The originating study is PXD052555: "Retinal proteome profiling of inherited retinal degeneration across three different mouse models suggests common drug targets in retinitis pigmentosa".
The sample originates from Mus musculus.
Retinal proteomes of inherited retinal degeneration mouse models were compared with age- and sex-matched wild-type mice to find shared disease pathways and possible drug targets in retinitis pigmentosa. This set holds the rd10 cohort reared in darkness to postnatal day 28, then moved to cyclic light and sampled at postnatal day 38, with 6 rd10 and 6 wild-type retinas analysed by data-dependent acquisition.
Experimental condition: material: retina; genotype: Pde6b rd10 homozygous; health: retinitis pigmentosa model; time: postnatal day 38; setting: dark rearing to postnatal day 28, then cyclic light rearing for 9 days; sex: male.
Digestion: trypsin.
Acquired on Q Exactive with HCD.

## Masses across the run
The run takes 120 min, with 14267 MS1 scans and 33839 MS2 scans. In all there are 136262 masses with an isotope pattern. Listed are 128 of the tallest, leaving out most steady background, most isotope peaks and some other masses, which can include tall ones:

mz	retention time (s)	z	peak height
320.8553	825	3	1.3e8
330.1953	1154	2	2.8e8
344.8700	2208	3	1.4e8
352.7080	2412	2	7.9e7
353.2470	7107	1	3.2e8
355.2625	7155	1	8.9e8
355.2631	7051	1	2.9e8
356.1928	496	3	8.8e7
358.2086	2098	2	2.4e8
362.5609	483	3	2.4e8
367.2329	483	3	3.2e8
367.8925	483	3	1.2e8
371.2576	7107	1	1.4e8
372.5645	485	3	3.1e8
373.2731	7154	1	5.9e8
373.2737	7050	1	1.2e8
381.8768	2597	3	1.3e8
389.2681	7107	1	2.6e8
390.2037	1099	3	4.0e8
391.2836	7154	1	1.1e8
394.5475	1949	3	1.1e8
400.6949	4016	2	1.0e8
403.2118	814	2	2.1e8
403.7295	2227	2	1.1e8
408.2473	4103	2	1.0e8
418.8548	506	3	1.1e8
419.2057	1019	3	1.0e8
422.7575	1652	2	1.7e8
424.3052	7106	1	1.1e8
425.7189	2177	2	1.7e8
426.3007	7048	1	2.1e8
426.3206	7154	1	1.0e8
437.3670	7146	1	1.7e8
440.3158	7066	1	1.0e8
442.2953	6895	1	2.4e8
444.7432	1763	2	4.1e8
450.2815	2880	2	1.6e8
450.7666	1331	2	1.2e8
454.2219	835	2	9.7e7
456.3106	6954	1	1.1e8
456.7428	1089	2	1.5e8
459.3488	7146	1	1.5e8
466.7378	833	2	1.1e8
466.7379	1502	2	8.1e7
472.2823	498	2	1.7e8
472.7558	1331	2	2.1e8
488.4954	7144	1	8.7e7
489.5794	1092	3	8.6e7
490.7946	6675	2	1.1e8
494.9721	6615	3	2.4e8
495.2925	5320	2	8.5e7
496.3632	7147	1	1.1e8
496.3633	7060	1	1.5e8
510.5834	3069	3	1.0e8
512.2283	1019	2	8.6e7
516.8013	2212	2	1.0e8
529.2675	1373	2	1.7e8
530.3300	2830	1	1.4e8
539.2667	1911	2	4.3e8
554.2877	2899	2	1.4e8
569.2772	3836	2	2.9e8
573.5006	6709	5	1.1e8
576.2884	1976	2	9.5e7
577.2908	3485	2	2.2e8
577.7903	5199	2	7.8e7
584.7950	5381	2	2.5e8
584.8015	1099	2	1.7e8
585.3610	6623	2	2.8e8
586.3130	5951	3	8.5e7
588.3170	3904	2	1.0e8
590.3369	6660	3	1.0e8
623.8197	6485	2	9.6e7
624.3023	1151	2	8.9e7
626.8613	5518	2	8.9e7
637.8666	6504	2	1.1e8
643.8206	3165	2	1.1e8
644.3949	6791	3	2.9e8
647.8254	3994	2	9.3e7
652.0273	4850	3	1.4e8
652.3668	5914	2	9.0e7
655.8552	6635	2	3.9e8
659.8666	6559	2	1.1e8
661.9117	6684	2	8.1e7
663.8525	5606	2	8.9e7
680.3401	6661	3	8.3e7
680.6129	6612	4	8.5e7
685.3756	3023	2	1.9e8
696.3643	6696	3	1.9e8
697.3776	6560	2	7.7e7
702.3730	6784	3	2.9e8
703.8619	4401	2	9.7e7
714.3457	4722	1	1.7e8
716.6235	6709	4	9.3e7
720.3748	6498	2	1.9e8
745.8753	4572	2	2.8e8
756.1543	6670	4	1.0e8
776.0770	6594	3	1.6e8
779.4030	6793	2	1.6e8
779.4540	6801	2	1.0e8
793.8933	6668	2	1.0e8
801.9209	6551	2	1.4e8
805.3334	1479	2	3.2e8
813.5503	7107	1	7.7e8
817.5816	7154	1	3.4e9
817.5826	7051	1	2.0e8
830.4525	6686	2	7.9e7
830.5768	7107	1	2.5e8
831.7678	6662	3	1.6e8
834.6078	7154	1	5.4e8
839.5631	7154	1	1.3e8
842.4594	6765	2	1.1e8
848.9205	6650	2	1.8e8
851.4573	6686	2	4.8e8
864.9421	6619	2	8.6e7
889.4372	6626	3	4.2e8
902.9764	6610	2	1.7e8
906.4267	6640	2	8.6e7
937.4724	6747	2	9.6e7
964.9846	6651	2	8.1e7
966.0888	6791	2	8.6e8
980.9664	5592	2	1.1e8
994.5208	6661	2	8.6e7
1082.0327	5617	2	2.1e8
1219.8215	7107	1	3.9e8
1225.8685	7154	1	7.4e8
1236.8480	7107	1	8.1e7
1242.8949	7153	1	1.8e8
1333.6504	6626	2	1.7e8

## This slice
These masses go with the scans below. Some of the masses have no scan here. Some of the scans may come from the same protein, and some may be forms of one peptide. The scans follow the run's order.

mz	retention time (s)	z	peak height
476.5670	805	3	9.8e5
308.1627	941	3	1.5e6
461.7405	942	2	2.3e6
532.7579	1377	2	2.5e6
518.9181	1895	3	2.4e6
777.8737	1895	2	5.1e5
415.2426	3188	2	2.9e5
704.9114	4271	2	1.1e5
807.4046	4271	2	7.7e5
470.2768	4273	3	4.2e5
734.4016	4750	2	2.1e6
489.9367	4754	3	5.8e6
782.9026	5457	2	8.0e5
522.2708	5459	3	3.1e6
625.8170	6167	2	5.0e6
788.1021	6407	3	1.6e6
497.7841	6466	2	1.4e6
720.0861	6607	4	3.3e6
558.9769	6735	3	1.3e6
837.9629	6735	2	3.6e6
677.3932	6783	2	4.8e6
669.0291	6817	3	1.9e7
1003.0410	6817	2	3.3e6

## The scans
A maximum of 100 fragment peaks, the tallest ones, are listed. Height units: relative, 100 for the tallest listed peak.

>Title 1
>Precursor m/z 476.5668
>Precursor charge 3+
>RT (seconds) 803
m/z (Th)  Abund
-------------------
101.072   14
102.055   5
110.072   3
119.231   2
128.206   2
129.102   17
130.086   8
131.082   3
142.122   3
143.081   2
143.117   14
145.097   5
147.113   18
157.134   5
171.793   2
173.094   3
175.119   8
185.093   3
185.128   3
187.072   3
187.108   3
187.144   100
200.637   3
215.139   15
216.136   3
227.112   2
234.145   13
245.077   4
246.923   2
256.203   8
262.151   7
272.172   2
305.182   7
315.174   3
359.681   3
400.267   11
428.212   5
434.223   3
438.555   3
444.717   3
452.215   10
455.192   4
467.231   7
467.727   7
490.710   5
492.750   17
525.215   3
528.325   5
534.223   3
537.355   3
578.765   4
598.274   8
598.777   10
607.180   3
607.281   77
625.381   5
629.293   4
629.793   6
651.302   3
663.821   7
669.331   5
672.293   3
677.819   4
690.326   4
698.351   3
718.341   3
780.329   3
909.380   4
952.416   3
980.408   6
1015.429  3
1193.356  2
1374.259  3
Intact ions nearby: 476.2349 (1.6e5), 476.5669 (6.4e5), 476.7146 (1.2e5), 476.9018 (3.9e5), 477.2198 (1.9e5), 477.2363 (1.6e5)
Proposed peptides:
- TLGGDGHRAEEASK (prob. 99%)
Peaks accounted for: 102.055: imm. E | 110.072: imm. H | 129.102: y1-H2O+ | 130.086: y1-NH3+ | 147.113: y1+ | 187.144: a2+ | 215.139: b2+ | 216.136: y2-H2O+ | 234.145: y2+ | 305.182: y3+ | 434.223: y4+ | 492.750: y9++ | 578.765: y11++ | 598.274: y12-H2O++ | 598.777: y12-H2O++ iso1 | 607.281: y12++ | 663.821: y13++

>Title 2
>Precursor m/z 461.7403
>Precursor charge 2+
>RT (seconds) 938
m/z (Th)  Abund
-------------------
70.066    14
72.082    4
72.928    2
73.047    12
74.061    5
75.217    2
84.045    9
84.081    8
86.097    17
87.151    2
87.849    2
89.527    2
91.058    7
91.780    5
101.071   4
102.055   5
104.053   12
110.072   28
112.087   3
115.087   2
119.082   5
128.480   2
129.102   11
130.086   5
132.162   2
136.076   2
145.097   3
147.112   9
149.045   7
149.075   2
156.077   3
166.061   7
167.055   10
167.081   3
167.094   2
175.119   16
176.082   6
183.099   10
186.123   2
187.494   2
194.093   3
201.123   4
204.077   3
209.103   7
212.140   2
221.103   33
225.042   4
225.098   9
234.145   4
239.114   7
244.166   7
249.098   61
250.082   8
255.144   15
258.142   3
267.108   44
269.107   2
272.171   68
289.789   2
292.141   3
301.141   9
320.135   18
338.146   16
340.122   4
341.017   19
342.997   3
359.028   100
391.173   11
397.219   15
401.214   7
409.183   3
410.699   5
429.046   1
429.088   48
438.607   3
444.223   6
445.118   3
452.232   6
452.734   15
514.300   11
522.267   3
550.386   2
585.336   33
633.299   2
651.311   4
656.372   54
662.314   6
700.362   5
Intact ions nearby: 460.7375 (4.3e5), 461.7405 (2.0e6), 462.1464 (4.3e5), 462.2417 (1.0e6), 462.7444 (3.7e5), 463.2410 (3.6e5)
Proposed peptides:
- EHAALEPR (prob. 99%)
Peaks accounted for: 70.066: imm. P | 84.045: imm. E-H2O | 86.097: imm. L/I | 102.055: a1+ | 110.072: imm. H | 112.087: imm. R-NH3 | 175.119: y1+ | 209.103: int. HA | 239.114: a2+ | 249.098: b2-H2O+ | 255.144: y2-NH3+ | 267.108: b2+ | 272.171: y2+ | 320.135: b3-H2O+ | 338.146: b3+ | 391.173: b4-H2O+ | 397.219: y7++ | 401.214: y3+ | 409.183: b4+ | 452.734: prec-H2O++ | 514.300: y4+ | 522.267: b5+ | 585.336: y5+ | 633.299: b6-H2O+ | 651.311: b6+ | 656.372: y6+

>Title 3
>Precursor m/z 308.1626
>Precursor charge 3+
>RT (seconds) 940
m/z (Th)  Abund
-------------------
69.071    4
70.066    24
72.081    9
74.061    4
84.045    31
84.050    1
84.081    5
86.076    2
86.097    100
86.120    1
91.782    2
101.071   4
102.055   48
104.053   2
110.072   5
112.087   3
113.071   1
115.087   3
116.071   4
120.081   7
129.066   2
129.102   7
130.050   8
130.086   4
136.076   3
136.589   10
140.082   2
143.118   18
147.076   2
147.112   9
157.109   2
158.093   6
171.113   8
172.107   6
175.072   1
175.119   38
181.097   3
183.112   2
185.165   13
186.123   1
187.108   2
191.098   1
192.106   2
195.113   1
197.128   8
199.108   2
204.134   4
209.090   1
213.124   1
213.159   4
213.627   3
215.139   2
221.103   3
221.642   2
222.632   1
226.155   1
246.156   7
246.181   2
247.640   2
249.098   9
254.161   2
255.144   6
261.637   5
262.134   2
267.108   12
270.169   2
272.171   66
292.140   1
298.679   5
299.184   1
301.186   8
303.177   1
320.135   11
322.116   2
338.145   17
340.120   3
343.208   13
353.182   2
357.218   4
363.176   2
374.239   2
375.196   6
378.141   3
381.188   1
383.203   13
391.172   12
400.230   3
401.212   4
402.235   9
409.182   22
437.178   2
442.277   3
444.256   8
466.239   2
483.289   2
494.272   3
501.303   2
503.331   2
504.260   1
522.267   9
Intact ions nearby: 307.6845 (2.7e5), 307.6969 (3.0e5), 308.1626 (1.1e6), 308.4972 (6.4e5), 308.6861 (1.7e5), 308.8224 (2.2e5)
The same neutral mass as scan 2, in a different charge state and at about the same time. Shared peaks include scan 2's b2+, b3+, b4+, b5+, y1+, y2+ and y3+.
Proposed peptides:
- EHAALEPR (prob. 99%)
Peaks accounted for: 70.066: imm. P | 84.045: imm. E-H2O | 86.097: imm. L/I | 102.055: a1+ | 110.072: imm. H | 112.087: imm. R-NH3 | 136.589: y2++ | 157.109: y1-H2O+ | 158.093: y1-NH3+ | 175.119: y1+ | 192.106: y3-H2O++ | 249.098: b2-H2O+ | 254.161: y2-H2O+ | 255.144: y2-NH3+ | 261.637: b5++ | 267.108: b2+ | 272.171: y2+ | 320.135: b3-H2O+ | 338.145: b3+ | 381.188: a4+ | 383.203: y3-H2O+ | 391.172: b4-H2O+ | 401.212: y3+ | 409.182: b4+ | 494.272: a5+ | 504.260: b5-H2O+ | 522.267: b5+

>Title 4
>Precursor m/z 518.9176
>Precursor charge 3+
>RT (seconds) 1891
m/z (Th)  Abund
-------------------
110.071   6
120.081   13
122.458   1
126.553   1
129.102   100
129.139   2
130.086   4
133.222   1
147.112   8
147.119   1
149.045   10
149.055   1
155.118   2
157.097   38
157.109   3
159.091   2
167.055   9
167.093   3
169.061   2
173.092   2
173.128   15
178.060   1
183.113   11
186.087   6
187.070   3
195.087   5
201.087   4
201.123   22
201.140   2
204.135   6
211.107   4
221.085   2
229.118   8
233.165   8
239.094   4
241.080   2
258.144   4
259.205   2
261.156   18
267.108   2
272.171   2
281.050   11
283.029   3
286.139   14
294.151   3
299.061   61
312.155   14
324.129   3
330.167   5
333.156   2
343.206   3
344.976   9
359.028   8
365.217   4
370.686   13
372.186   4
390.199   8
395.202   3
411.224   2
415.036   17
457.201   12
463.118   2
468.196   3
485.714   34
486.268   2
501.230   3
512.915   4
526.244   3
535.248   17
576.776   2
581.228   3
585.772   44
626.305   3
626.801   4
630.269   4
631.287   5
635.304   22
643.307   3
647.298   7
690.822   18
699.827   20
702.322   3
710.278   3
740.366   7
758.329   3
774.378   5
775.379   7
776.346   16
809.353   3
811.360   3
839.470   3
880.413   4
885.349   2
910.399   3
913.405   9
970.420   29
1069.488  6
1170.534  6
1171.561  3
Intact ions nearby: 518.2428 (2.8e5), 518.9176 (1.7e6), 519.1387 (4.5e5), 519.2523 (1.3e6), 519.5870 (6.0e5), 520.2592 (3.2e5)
Proposed peptides:
- GVEVTVGHEQEEGGK (prob. 99%)
Peaks accounted for: 110.071: imm. H | 129.102: a2+ | 130.086: y1-NH3+ | 147.112: y1+ | 157.097: b2+ | 167.093: int. GH-CO | 169.061: int. EG-H2O | 173.128: int. VT-CO | 183.113: int. VT-H2O | 187.070: int. EG | 195.087: int. GH | 201.123: int. VT | 204.135: y2+ | 211.107: int. VE-H2O | 229.118: int. VE | 258.144: a3+ | 261.156: y3+ | 267.108: int. HE | 286.139: b3+ | 312.155: int. EVT-H2O | 324.129: int. GHE | 330.167: int. EVT | 372.186: y4-H2O+ | 390.199: y4+ | 395.202: int. TVGH | 457.201: y8++ | 485.714: y9++ | 501.230: y5-H2O+ | 512.915: prec-H2O+++ | 526.244: y10-H2O++ | 535.248: y10++ | 585.772: y11++ | 626.305: y12-H2O++ | 626.801: y12-H2O++ iso1 | 630.269: y6-NH3+ | 635.304: y12++ | 647.298: y6+ | 690.822: y13-H2O++ | 699.827: y13++ | 758.329: y7-H2O+ | 776.346: y7+ | 913.405: y8+ | 970.420: y9+ | 1069.488: y10+ | 1170.534: y11+

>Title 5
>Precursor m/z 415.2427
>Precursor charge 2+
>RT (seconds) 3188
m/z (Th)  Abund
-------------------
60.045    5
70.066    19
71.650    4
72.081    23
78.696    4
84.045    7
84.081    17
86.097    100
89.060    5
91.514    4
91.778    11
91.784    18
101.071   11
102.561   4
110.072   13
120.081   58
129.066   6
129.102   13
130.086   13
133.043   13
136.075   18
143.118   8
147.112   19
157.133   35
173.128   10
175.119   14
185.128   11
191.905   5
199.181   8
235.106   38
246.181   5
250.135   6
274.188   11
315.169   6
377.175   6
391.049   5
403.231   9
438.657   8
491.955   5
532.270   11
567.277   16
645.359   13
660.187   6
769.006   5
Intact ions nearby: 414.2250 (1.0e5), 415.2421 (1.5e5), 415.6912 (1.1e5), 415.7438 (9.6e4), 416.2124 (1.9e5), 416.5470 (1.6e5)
Proposed peptides:
- ALLEEVR (prob. 98%)
Peaks accounted for: 72.081: imm. V | 84.045: imm. E-H2O | 86.097: imm. L/I | 157.133: a2+ | 175.119: y1+ | 185.128: b2+ | 274.188: y2+ | 403.231: y3+ | 532.270: y4+ | 645.359: y5+

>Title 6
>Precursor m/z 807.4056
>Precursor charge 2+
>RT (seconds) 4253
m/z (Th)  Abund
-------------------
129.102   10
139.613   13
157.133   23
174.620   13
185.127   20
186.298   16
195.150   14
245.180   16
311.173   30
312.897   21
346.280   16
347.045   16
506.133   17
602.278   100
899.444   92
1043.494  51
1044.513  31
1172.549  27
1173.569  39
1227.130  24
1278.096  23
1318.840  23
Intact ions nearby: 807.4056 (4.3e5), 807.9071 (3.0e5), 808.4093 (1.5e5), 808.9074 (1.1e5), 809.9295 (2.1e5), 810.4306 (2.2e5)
Proposed peptides:
- ALGSLEGSPSLPDQDK (prob. 90%)
Peaks accounted for: 129.102: y1-H2O+ | 157.133: a2+ | 185.127: b2+ | 311.173: b4-H2O+ | 602.278: y5+ | 899.444: b10+ | 1043.494: y10+ | 1172.549: y11+

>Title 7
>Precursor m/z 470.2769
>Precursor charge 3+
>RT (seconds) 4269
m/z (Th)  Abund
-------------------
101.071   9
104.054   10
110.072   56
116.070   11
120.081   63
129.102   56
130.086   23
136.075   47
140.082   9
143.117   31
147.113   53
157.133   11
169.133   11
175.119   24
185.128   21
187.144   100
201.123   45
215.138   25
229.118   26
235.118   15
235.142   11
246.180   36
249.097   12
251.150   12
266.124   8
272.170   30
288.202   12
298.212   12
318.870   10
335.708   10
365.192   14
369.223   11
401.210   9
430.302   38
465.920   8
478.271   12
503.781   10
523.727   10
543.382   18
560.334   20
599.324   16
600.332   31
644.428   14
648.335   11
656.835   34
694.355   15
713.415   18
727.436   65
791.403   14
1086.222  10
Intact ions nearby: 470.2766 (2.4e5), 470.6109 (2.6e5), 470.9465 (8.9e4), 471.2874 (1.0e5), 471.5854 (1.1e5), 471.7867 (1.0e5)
Proposed peptides:
- VQHITDATLAIVK (prob. 99%)
Peaks accounted for: 101.071: imm. Q | 110.072: imm. H | 129.102: y1-H2O+ | 130.086: y1-NH3+ | 147.113: y1+ | 246.180: y2+ | 298.212: int. LAI | 365.192: b3+ | 430.302: y4+ | 478.271: b4+ | 543.382: y5+ | 644.428: y6+ | 694.355: b6+

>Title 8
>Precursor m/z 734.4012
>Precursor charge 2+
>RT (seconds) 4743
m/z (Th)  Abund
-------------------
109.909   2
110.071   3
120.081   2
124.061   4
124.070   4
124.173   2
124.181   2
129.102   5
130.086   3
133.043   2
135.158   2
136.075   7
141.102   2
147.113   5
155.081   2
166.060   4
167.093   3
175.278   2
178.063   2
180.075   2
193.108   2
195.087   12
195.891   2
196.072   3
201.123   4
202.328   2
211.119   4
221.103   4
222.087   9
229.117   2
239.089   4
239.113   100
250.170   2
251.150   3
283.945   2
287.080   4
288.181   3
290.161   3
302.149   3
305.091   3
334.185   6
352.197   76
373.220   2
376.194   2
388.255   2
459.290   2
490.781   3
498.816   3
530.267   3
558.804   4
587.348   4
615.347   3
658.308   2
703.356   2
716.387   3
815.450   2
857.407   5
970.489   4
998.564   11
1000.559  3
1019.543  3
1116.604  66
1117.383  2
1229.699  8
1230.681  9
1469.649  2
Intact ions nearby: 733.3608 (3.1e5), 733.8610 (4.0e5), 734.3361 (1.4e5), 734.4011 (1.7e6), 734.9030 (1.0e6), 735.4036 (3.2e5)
Proposed peptides:
- THLPGFVEQAGALK (prob. 99%)
Peaks accounted for: 110.071: imm. H | 120.081: imm. F | 129.102: y1-H2O+ | 130.086: y1-NH3+ | 147.113: y1+ | 155.081: int. PG | 201.123: int. VE-CO | 211.119: a2+ | 221.103: b2-H2O+ | 229.117: int. VE | 239.113: b2+ | 251.150: int. HL | 302.149: int. PGF | 334.185: b3-H2O+ | 352.197: b3+ | 388.255: y4+ | 459.290: y5+ | 558.804: y11++ | 587.348: y6+ | 615.347: y12++ | 716.387: y7+ | 815.450: y8+ | 1019.543: y10+ | 1116.604: y11+ | 1229.699: y12+

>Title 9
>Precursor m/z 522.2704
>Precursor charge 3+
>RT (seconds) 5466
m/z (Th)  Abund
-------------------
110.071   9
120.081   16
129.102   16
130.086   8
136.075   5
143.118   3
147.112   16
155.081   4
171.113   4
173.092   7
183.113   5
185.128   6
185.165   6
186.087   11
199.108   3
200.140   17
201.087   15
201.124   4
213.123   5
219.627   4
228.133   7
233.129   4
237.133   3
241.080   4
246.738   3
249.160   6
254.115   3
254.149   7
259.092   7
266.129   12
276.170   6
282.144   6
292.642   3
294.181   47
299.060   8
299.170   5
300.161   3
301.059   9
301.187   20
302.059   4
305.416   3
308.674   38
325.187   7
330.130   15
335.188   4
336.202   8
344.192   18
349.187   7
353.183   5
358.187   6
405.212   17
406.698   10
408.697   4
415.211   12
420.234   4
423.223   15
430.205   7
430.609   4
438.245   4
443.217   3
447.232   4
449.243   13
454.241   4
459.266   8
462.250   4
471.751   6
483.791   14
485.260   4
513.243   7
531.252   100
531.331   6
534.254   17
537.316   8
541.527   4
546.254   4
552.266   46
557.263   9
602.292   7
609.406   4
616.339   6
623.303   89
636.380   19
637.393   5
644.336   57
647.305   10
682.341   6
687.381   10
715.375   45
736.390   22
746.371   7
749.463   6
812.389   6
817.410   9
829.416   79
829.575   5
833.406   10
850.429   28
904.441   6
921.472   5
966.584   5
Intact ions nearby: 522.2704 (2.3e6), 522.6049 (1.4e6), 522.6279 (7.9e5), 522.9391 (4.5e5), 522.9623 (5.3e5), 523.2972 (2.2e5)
Proposed peptides:
- TGRTDIANLAEEFK (prob. 99%)
Peaks accounted for: 120.081: imm. F | 129.102: y1-H2O+ | 130.086: y1-NH3+ | 147.112: y1+ | 173.092: int. AE-CO | 185.128: int. IA | 186.087: int. AN | 200.140: int. NL-CO | 201.087: int. AE | 228.133: int. NL | 241.080: int. EE-H2O | 259.092: int. EE | 266.129: b5++ | 276.170: y2-H2O+ | 294.181: y2+ | 299.170: int. IAN | 330.130: int. AEE | 349.187: b7-H2O++ | 358.187: b7++ | 405.212: y3-H2O+ | 406.698: b8-NH3++ | 415.211: b8++ | 423.223: y3+ | 430.205: int. GRTD | 443.217: int. LAEE | 471.751: b9++ | 513.243: b5-H2O+ | 531.252: b5+ | 534.254: y4-H2O+ | 552.266: y4+ | 616.339: a6+ | 623.303: y5+ | 644.336: b6+ | 687.381: a7+ | 715.375: b7+ | 736.390: y6+ | 812.389: b8-NH3+ | 829.416: b8+ | 833.406: y7-NH3+ | 850.429: y7+ | 904.441: y8-NH3+ | 921.472: y8+
Likely co-fragmented peptide: TPYLGDVAIVVHPGK (3+, m/z 522.63): 199.108: b2+ | 301.187: y3+ | 438.245: y4+ | 537.316: y5+ | 636.380: y6+ | 647.305: b6+ | 746.371: b7+ | 749.463: y7+ | 817.410: b8+

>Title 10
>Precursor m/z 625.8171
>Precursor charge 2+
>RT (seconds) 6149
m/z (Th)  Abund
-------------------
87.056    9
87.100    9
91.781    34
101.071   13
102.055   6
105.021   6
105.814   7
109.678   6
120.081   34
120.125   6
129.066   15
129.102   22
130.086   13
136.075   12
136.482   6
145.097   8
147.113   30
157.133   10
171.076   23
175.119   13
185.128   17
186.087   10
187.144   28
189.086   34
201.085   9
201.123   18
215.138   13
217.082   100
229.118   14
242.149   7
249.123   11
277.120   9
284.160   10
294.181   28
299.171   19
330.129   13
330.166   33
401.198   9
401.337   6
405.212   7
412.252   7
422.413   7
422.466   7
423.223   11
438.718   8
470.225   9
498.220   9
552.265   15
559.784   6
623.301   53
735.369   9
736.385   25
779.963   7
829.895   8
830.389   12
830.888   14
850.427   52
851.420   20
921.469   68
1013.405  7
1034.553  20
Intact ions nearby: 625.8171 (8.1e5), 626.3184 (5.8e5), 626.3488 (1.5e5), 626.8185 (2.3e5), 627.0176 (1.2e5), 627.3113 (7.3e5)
Relative to scan 9, the neutral mass is about 314.17 Da lighter. Recurring here: scan 9's y1+, y2+, y3+, y4+, y5+, y6+, y7+ and y8+. Shifted by that mass: that scan's b5+ to 217.082 (b2+ here), b6+ to 330.166 (b3+ here), b7+ to 401.198 (b4+ here).
Proposed peptides:
- TDIANLAEEFK (prob. 99%)
Peaks accounted for: 87.056: imm. N | 102.055: imm. E | 120.081: imm. F | 129.102: y1-H2O+ | 130.086: y1-NH3+ | 147.113: y1+ | 157.133: int. IA-CO | 185.128: int. IA | 186.087: int. AN | 189.086: a2+ | 201.085: int. AE | 201.123: int. DI-CO | 217.082: b2+ | 229.118: int. DI | 249.123: int. EF-CO | 277.120: int. EF | 294.181: y2+ | 299.171: int. IAN | 330.129: int. AEE | 330.166: b3+ | 401.198: b4+ | 405.212: y3-H2O+ | 412.252: int. IANL | 423.223: y3+ | 498.220: b5-NH3+ | 552.265: y4+ | 623.301: y5+ | 736.385: y6+ | 850.427: y7+ | 921.469: y8+ | 1034.553: y9+

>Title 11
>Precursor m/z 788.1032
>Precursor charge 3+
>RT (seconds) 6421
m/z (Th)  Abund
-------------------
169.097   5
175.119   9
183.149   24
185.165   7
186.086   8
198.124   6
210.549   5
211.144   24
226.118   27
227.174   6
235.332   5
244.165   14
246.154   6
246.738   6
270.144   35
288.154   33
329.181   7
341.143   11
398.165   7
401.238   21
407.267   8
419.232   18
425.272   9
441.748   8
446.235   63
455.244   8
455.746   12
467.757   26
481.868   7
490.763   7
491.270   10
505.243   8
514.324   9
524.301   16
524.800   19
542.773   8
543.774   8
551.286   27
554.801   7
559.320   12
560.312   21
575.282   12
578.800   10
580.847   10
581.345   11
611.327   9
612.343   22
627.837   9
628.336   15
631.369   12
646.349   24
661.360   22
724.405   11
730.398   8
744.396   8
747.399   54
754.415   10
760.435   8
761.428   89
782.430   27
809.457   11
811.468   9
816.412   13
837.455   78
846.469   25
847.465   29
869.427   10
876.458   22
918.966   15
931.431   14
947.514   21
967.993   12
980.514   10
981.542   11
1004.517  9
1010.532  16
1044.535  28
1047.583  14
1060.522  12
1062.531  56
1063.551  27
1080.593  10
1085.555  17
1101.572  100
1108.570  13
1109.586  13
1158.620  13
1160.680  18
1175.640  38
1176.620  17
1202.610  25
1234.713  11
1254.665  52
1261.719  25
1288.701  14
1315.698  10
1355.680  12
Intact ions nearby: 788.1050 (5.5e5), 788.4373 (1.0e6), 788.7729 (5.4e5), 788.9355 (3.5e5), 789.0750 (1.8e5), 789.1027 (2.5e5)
Proposed peptides:
- RPGTLSPQPLLTPQDPAALSFR (prob. 90%)
Peaks accounted for: 175.119: y1+ | 341.143: int. PQD | 419.232: b8++ | 425.272: int. PLLT | 467.757: b9++ | 524.301: b10++ | 524.800: b10++ iso1 | 542.773: y10-NH3++ | 551.286: y10++ | 580.847: b11++ | 581.345: b11++ iso1 | 612.343: b6+ | 631.369: b12++ | 744.396: y7-NH3+ | 754.415: y14-H2O++ | 761.428: y7+ | 782.430: prec-NH3+++ | 809.457: a8+ | 837.455: b8+ | 876.458: y8+ | 1004.517: y9+ | 1047.583: b10+ | 1101.572: y10+ | 1160.680: b11+ | 1202.610: y11+ | 1261.719: b12+ | 1315.698: y12+

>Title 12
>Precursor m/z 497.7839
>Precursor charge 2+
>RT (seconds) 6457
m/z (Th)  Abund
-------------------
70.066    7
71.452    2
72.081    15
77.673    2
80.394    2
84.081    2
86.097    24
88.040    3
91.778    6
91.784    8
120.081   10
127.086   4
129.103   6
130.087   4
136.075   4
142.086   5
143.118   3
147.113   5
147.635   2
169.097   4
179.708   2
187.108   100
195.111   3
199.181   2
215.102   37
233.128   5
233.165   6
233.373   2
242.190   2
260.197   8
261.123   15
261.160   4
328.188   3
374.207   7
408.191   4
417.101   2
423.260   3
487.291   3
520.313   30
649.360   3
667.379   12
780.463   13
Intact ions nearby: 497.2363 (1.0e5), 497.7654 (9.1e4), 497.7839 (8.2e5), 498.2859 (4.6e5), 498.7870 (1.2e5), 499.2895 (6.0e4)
Proposed peptides:
- DVLFPYIK (prob. 99%)
Peaks accounted for: 70.066: imm. P | 72.081: imm. V | 84.081: imm. K-NH3 | 86.097: imm. L/I | 88.040: a1+ | 120.081: imm. F | 129.103: y1-H2O+ | 130.087: y1-NH3+ | 136.075: imm. Y | 147.113: y1+ | 187.108: a2+ | 215.102: b2+ | 233.128: int. PY-CO | 233.165: int. LF-CO | 260.197: y2+ | 261.123: int. PY | 261.160: int. LF | 328.188: b3+ | 374.207: int. PYI | 408.191: int. FPY | 423.260: y3+ | 520.313: y4+ | 667.379: y5+ | 780.463: y6+

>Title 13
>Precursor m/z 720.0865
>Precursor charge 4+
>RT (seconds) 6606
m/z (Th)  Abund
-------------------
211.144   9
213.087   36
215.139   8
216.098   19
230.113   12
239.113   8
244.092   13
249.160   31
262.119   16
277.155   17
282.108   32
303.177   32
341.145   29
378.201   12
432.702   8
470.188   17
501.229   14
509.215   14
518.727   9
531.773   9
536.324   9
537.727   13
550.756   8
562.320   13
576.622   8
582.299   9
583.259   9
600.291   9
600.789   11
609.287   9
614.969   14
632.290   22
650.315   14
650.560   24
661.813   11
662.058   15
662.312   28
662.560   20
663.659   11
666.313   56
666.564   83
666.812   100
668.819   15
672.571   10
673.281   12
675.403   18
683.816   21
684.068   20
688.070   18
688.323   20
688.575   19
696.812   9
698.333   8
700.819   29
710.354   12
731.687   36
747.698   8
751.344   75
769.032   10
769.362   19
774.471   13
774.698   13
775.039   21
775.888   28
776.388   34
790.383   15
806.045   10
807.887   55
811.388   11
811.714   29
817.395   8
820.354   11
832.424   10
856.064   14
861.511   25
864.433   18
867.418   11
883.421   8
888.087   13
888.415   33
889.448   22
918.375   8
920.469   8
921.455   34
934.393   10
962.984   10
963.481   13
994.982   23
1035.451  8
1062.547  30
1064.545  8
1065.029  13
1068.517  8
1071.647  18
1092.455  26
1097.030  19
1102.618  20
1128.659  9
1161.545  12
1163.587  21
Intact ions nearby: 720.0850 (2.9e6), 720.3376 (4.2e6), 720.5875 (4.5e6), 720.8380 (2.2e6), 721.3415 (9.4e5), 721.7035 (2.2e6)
Proposed peptides:
- AGSPDQEGFFNLLTHVQGDRM(+15.99)EEQR (prob. 99%)
Peaks accounted for: 216.098: b3+ | 303.177: y2+ | 341.145: int. PDQ | 432.702: y6++ | 470.188: int. PDQE | 501.229: y12+++ | 518.727: y8++ | 576.622: y14+++ | 600.291: y10-CH4SO++ | 600.789: y10-CH4SO++ iso1 | 632.290: y10++ | 663.659: y16+++ | 666.313: y22++++ | 666.564: y22++++ iso1 | 666.812: y22++++ iso2 | 668.819: y11-CH4SO++ | 688.070: y23++++ | 688.323: y23++++ iso1 | 688.575: y23++++ iso2 | 700.819: y11++ | 731.687: y18+++ | 751.344: y12++ | 774.698: y19+++ | 775.039: y19+++ iso1 | 807.887: b15++ | 817.395: y20+++ | 832.424: y14-CH4SO++ | 864.433: y14++ | 888.087: y22+++ | 888.415: y22+++ iso1 | 962.984: y16-CH4SO++ | 963.481: y16-CH4SO++ iso1 | 994.982: y16++ | 1065.029: y18-CH4SO++ | 1068.517: y17++ | 1097.030: y18++ | 1161.545: y19++

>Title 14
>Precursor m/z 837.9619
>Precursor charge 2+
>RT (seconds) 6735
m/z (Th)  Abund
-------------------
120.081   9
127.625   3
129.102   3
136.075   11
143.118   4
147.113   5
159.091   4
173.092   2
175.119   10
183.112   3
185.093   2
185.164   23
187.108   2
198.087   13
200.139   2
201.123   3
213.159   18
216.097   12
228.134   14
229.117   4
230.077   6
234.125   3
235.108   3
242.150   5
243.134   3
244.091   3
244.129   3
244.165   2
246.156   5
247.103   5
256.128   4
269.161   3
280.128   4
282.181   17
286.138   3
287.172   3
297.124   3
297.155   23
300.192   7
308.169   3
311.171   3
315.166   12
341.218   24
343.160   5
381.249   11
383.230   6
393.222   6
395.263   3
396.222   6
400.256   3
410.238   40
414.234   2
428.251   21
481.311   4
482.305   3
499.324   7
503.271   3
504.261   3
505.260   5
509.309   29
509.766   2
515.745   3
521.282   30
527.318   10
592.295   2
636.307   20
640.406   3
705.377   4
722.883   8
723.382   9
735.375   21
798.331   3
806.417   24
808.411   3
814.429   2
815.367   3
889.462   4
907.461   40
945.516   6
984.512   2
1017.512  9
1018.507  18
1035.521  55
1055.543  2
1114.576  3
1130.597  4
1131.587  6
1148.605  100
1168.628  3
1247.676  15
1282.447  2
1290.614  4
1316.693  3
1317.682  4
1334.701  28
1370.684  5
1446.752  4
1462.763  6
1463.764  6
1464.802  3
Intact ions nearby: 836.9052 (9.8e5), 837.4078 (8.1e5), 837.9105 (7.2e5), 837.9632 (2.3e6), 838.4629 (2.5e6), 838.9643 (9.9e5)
Proposed peptides:
- IVQSVIQTAVDQFAR (prob. 99%)
Peaks accounted for: 120.081: imm. F | 173.092: int. TA | 175.119: y1+ | 185.164: a2+ | 187.108: int. SV | 198.087: int. QS-H2O | 200.139: int. VQ-CO | 213.159: b2+ | 216.097: int. QS | 228.134: int. VQ | 242.150: int. IQ | 244.091: int. DQ | 246.156: y2+ | 282.181: int. SVI-H2O | 286.138: int. AVD | 297.155: int. VQS-H2O | 300.192: int. SVI | 315.166: int. VQS | 341.218: b3+ | 343.160: int. VDQ | 393.222: y3+ | 400.256: a4+ | 410.238: b4-H2O+ | 414.234: int. VQSV | 428.251: b4+ | 499.324: a5+ | 503.271: y4-H2O+ | 504.261: y4-NH3+ | 509.309: b5-H2O+ | 521.282: y4+ | 527.318: b5+ | 636.307: y5+ | 640.406: b6+ | 722.883: y13-H2O++ | 723.382: y13-H2O++ iso1 | 735.375: y6+ | 806.417: y7+ | 907.461: y8+ | 1017.512: y9-H2O+ | 1035.521: y9+ | 1130.597: y10-H2O+ | 1131.587: y10-NH3+ | 1148.605: y10+ | 1247.676: y11+ | 1316.693: y12-H2O+ | 1317.682: y12-NH3+ | 1334.701: y12+ | 1462.763: y13+ | 1463.764: y13+ iso1

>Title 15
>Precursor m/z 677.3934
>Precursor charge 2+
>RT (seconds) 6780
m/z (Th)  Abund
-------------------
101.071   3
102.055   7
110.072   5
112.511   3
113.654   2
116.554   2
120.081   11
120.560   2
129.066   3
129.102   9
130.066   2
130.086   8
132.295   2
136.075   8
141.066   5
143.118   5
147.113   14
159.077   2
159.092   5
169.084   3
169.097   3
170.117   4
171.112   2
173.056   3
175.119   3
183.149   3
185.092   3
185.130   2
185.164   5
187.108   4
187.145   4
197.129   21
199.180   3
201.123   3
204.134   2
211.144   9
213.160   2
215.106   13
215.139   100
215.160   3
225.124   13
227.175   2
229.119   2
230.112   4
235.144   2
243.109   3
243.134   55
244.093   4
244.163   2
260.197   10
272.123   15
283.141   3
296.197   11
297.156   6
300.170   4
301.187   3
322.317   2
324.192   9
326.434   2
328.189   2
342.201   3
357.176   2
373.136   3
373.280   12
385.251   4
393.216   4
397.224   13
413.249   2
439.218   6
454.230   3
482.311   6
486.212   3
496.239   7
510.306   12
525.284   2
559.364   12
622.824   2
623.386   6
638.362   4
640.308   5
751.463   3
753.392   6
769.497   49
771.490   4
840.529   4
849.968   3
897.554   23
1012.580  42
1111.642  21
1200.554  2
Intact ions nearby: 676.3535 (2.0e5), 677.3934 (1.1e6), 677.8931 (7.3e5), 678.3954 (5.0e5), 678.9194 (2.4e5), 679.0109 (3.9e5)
Proposed peptides:
- ELVDGAPLWLLK (prob. 99%)
Peaks accounted for: 101.071: int. GA-CO | 102.055: a1+ | 129.066: int. GA | 129.102: y1-H2O+ | 130.086: y1-NH3+ | 147.113: y1+ | 159.092: imm. W | 169.097: int. AP | 173.056: int. DG | 183.149: int. PL-CO | 185.164: int. LV-CO | 199.180: int. LL-CO | 211.144: int. PL | 213.160: int. LV | 215.139: a2+ | 225.124: b2-H2O+ | 227.175: int. LL | 243.134: b2+ | 244.093: int. DGA | 260.197: y2+ | 272.123: int. VDG | 300.170: int. LW | 324.192: b3-H2O+ | 328.189: int. LVD | 342.201: b3+ | 373.280: y3+ | 385.251: y6++ | 397.224: int. PLW | 439.218: b4-H2O+ | 496.239: b5-H2O+ | 510.306: int. PLWL | 559.364: y4+ | 623.386: int. PLWLL | 769.497: y6+ | 840.529: y7+ | 897.554: y8+ | 1012.580: y9+ | 1111.642: y10+

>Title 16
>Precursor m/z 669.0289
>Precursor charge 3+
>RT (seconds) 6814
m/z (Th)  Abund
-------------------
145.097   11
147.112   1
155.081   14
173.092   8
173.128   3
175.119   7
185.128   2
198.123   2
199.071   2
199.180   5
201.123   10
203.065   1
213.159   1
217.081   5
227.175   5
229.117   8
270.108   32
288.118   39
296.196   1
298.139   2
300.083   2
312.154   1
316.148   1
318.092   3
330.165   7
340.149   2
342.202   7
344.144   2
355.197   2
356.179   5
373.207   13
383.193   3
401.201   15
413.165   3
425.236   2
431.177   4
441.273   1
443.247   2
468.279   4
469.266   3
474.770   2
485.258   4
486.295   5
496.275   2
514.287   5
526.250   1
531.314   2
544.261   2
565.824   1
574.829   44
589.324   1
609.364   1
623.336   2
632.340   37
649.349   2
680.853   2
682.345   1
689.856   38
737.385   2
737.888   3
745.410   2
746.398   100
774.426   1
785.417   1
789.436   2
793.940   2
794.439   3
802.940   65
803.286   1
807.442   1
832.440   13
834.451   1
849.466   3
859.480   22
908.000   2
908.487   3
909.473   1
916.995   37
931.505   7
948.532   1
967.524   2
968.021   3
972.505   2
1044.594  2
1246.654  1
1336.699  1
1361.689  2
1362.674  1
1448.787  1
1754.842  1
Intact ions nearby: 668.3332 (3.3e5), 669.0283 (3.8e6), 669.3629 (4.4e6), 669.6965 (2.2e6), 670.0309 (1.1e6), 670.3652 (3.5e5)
Proposed peptides:
- ATDLLLDDSLVSLFGNRR (prob. 99%)
Peaks accounted for: 145.097: a2+ | 155.081: b2-H2O+ | 173.092: b2+ | 173.128: int. SL-CO | 175.119: y1+ | 199.071: int. TD-H2O | 199.180: int. LL-CO | 201.123: int. SL | 203.065: int. DS | 213.159: int. LV | 217.081: int. TD | 227.175: int. LL | 229.117: int. DL | 270.108: b3-H2O+ | 288.118: b3+ | 298.139: int. DSL-H2O | 300.083: int. DDS-H2O | 312.154: int. TDL-H2O | 316.148: int. DSL | 318.092: int. DDS | 330.165: int. TDL | 342.202: int. DLL | 344.144: int. LDD | 373.207: y6-NH3++ | 383.193: b4-H2O+ | 401.201: b4+ | 425.236: y7++ | 431.177: int. LDDS | 443.247: int. TDLL | 474.770: y8++ | 485.258: y4-NH3+ | 496.275: b5-H2O+ | 514.287: b5+ | 531.314: y9++ | 565.824: y10-H2O++ | 574.829: y10++ | 609.364: b6-H2O+ | 623.336: y11-H2O++ | 632.340: y11++ | 649.349: y5+ | 680.853: y12-H2O++ | 689.856: y12++ | 737.385: y13-H2O++ | 737.888: y13-NH3++ | 745.410: y6-NH3+ | 746.398: y13++ | 793.940: y14-H2O++ | 802.940: y14++ | 832.440: y7-NH3+ | 849.466: y7+ | 859.480: y15++ | 908.487: y16-NH3++ | 916.995: y16++ | 931.505: y8-NH3+ | 948.532: y8+ | 967.524: y17++ | 968.021: y17++ iso1 | 1044.594: y9-NH3+ | 1246.654: y11-NH3+ | 1361.689: y12-NH3+

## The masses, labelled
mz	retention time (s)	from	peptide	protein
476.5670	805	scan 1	TLGGDGHRAEEASK	Akap12
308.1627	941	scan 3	EHAALEPR	Aco2
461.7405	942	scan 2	EHAALEPR	Aco2
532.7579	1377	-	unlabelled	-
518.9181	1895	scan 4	GVEVTVGHEQEEGGK	Gatd3
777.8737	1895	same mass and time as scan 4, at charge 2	GVEVTVGHEQEEGGK	Gatd3
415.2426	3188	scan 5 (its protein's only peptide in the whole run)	ALLEEVR	Kifbp (rests on one peptide)
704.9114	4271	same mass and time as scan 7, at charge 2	VQHITDATLAIVK	Agk
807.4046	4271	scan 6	ALGSLEGSPSLPDQDK	Akap12
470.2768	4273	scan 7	VQHITDATLAIVK	Agk
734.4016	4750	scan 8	THLPGFVEQAGALK	Prdx5
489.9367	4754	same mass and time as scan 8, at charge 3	THLPGFVEQAGALK	Prdx5
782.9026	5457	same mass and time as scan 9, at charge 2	TGRTDIANLAEEFK	Aco2
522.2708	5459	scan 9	TGRTDIANLAEEFK	Aco2
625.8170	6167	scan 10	TDIANLAEEFK	Aco2
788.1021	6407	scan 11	RPGTLSPQPLLTPQDPAALSFR	Pcp2
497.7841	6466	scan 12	DVLFPYIK	Enoph1
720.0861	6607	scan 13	AGSPDQEGFFNLLTHVQGDRM(+15.99)EEQR	Pcp2
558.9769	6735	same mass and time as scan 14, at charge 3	IVQSVIQTAVDQFAR	Akap12
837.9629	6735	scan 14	IVQSVIQTAVDQFAR	Akap12
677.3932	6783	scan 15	ELVDGAPLWLLK	Fbxo2
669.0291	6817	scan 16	ATDLLLDDSLVSLFGNRR	Prdx5
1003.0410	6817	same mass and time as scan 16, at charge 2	ATDLLLDDSLVSLFGNRR	Prdx5

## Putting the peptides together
- Scans 1, 6 and 14: 3 peptides of A-kinase anchor protein 12 (Akap12, Q9WTQ5). These scans cover residues 692-705, 1348-1363 and 1509-1523 of its 1684 residues.
- Scans 2, 3, 9 and 10: 3 peptides of Aconitate hydratase, mitochondrial (Aco2, Q99KI0). These scans cover residues 310-323 and 672-679 of its 780 residues.
- Scans 8 and 16: 2 peptides of Peroxiredoxin-5, mitochondrial (Prdx5, P99029). These scans cover residues 99-112 and 156-173 of its 210 residues.
- Scans 11 and 13: 2 peptides of Purkinje cell protein 2 (Pcp2, P12660). These scans cover residues 2-26 and 87-108 of its 120 residues.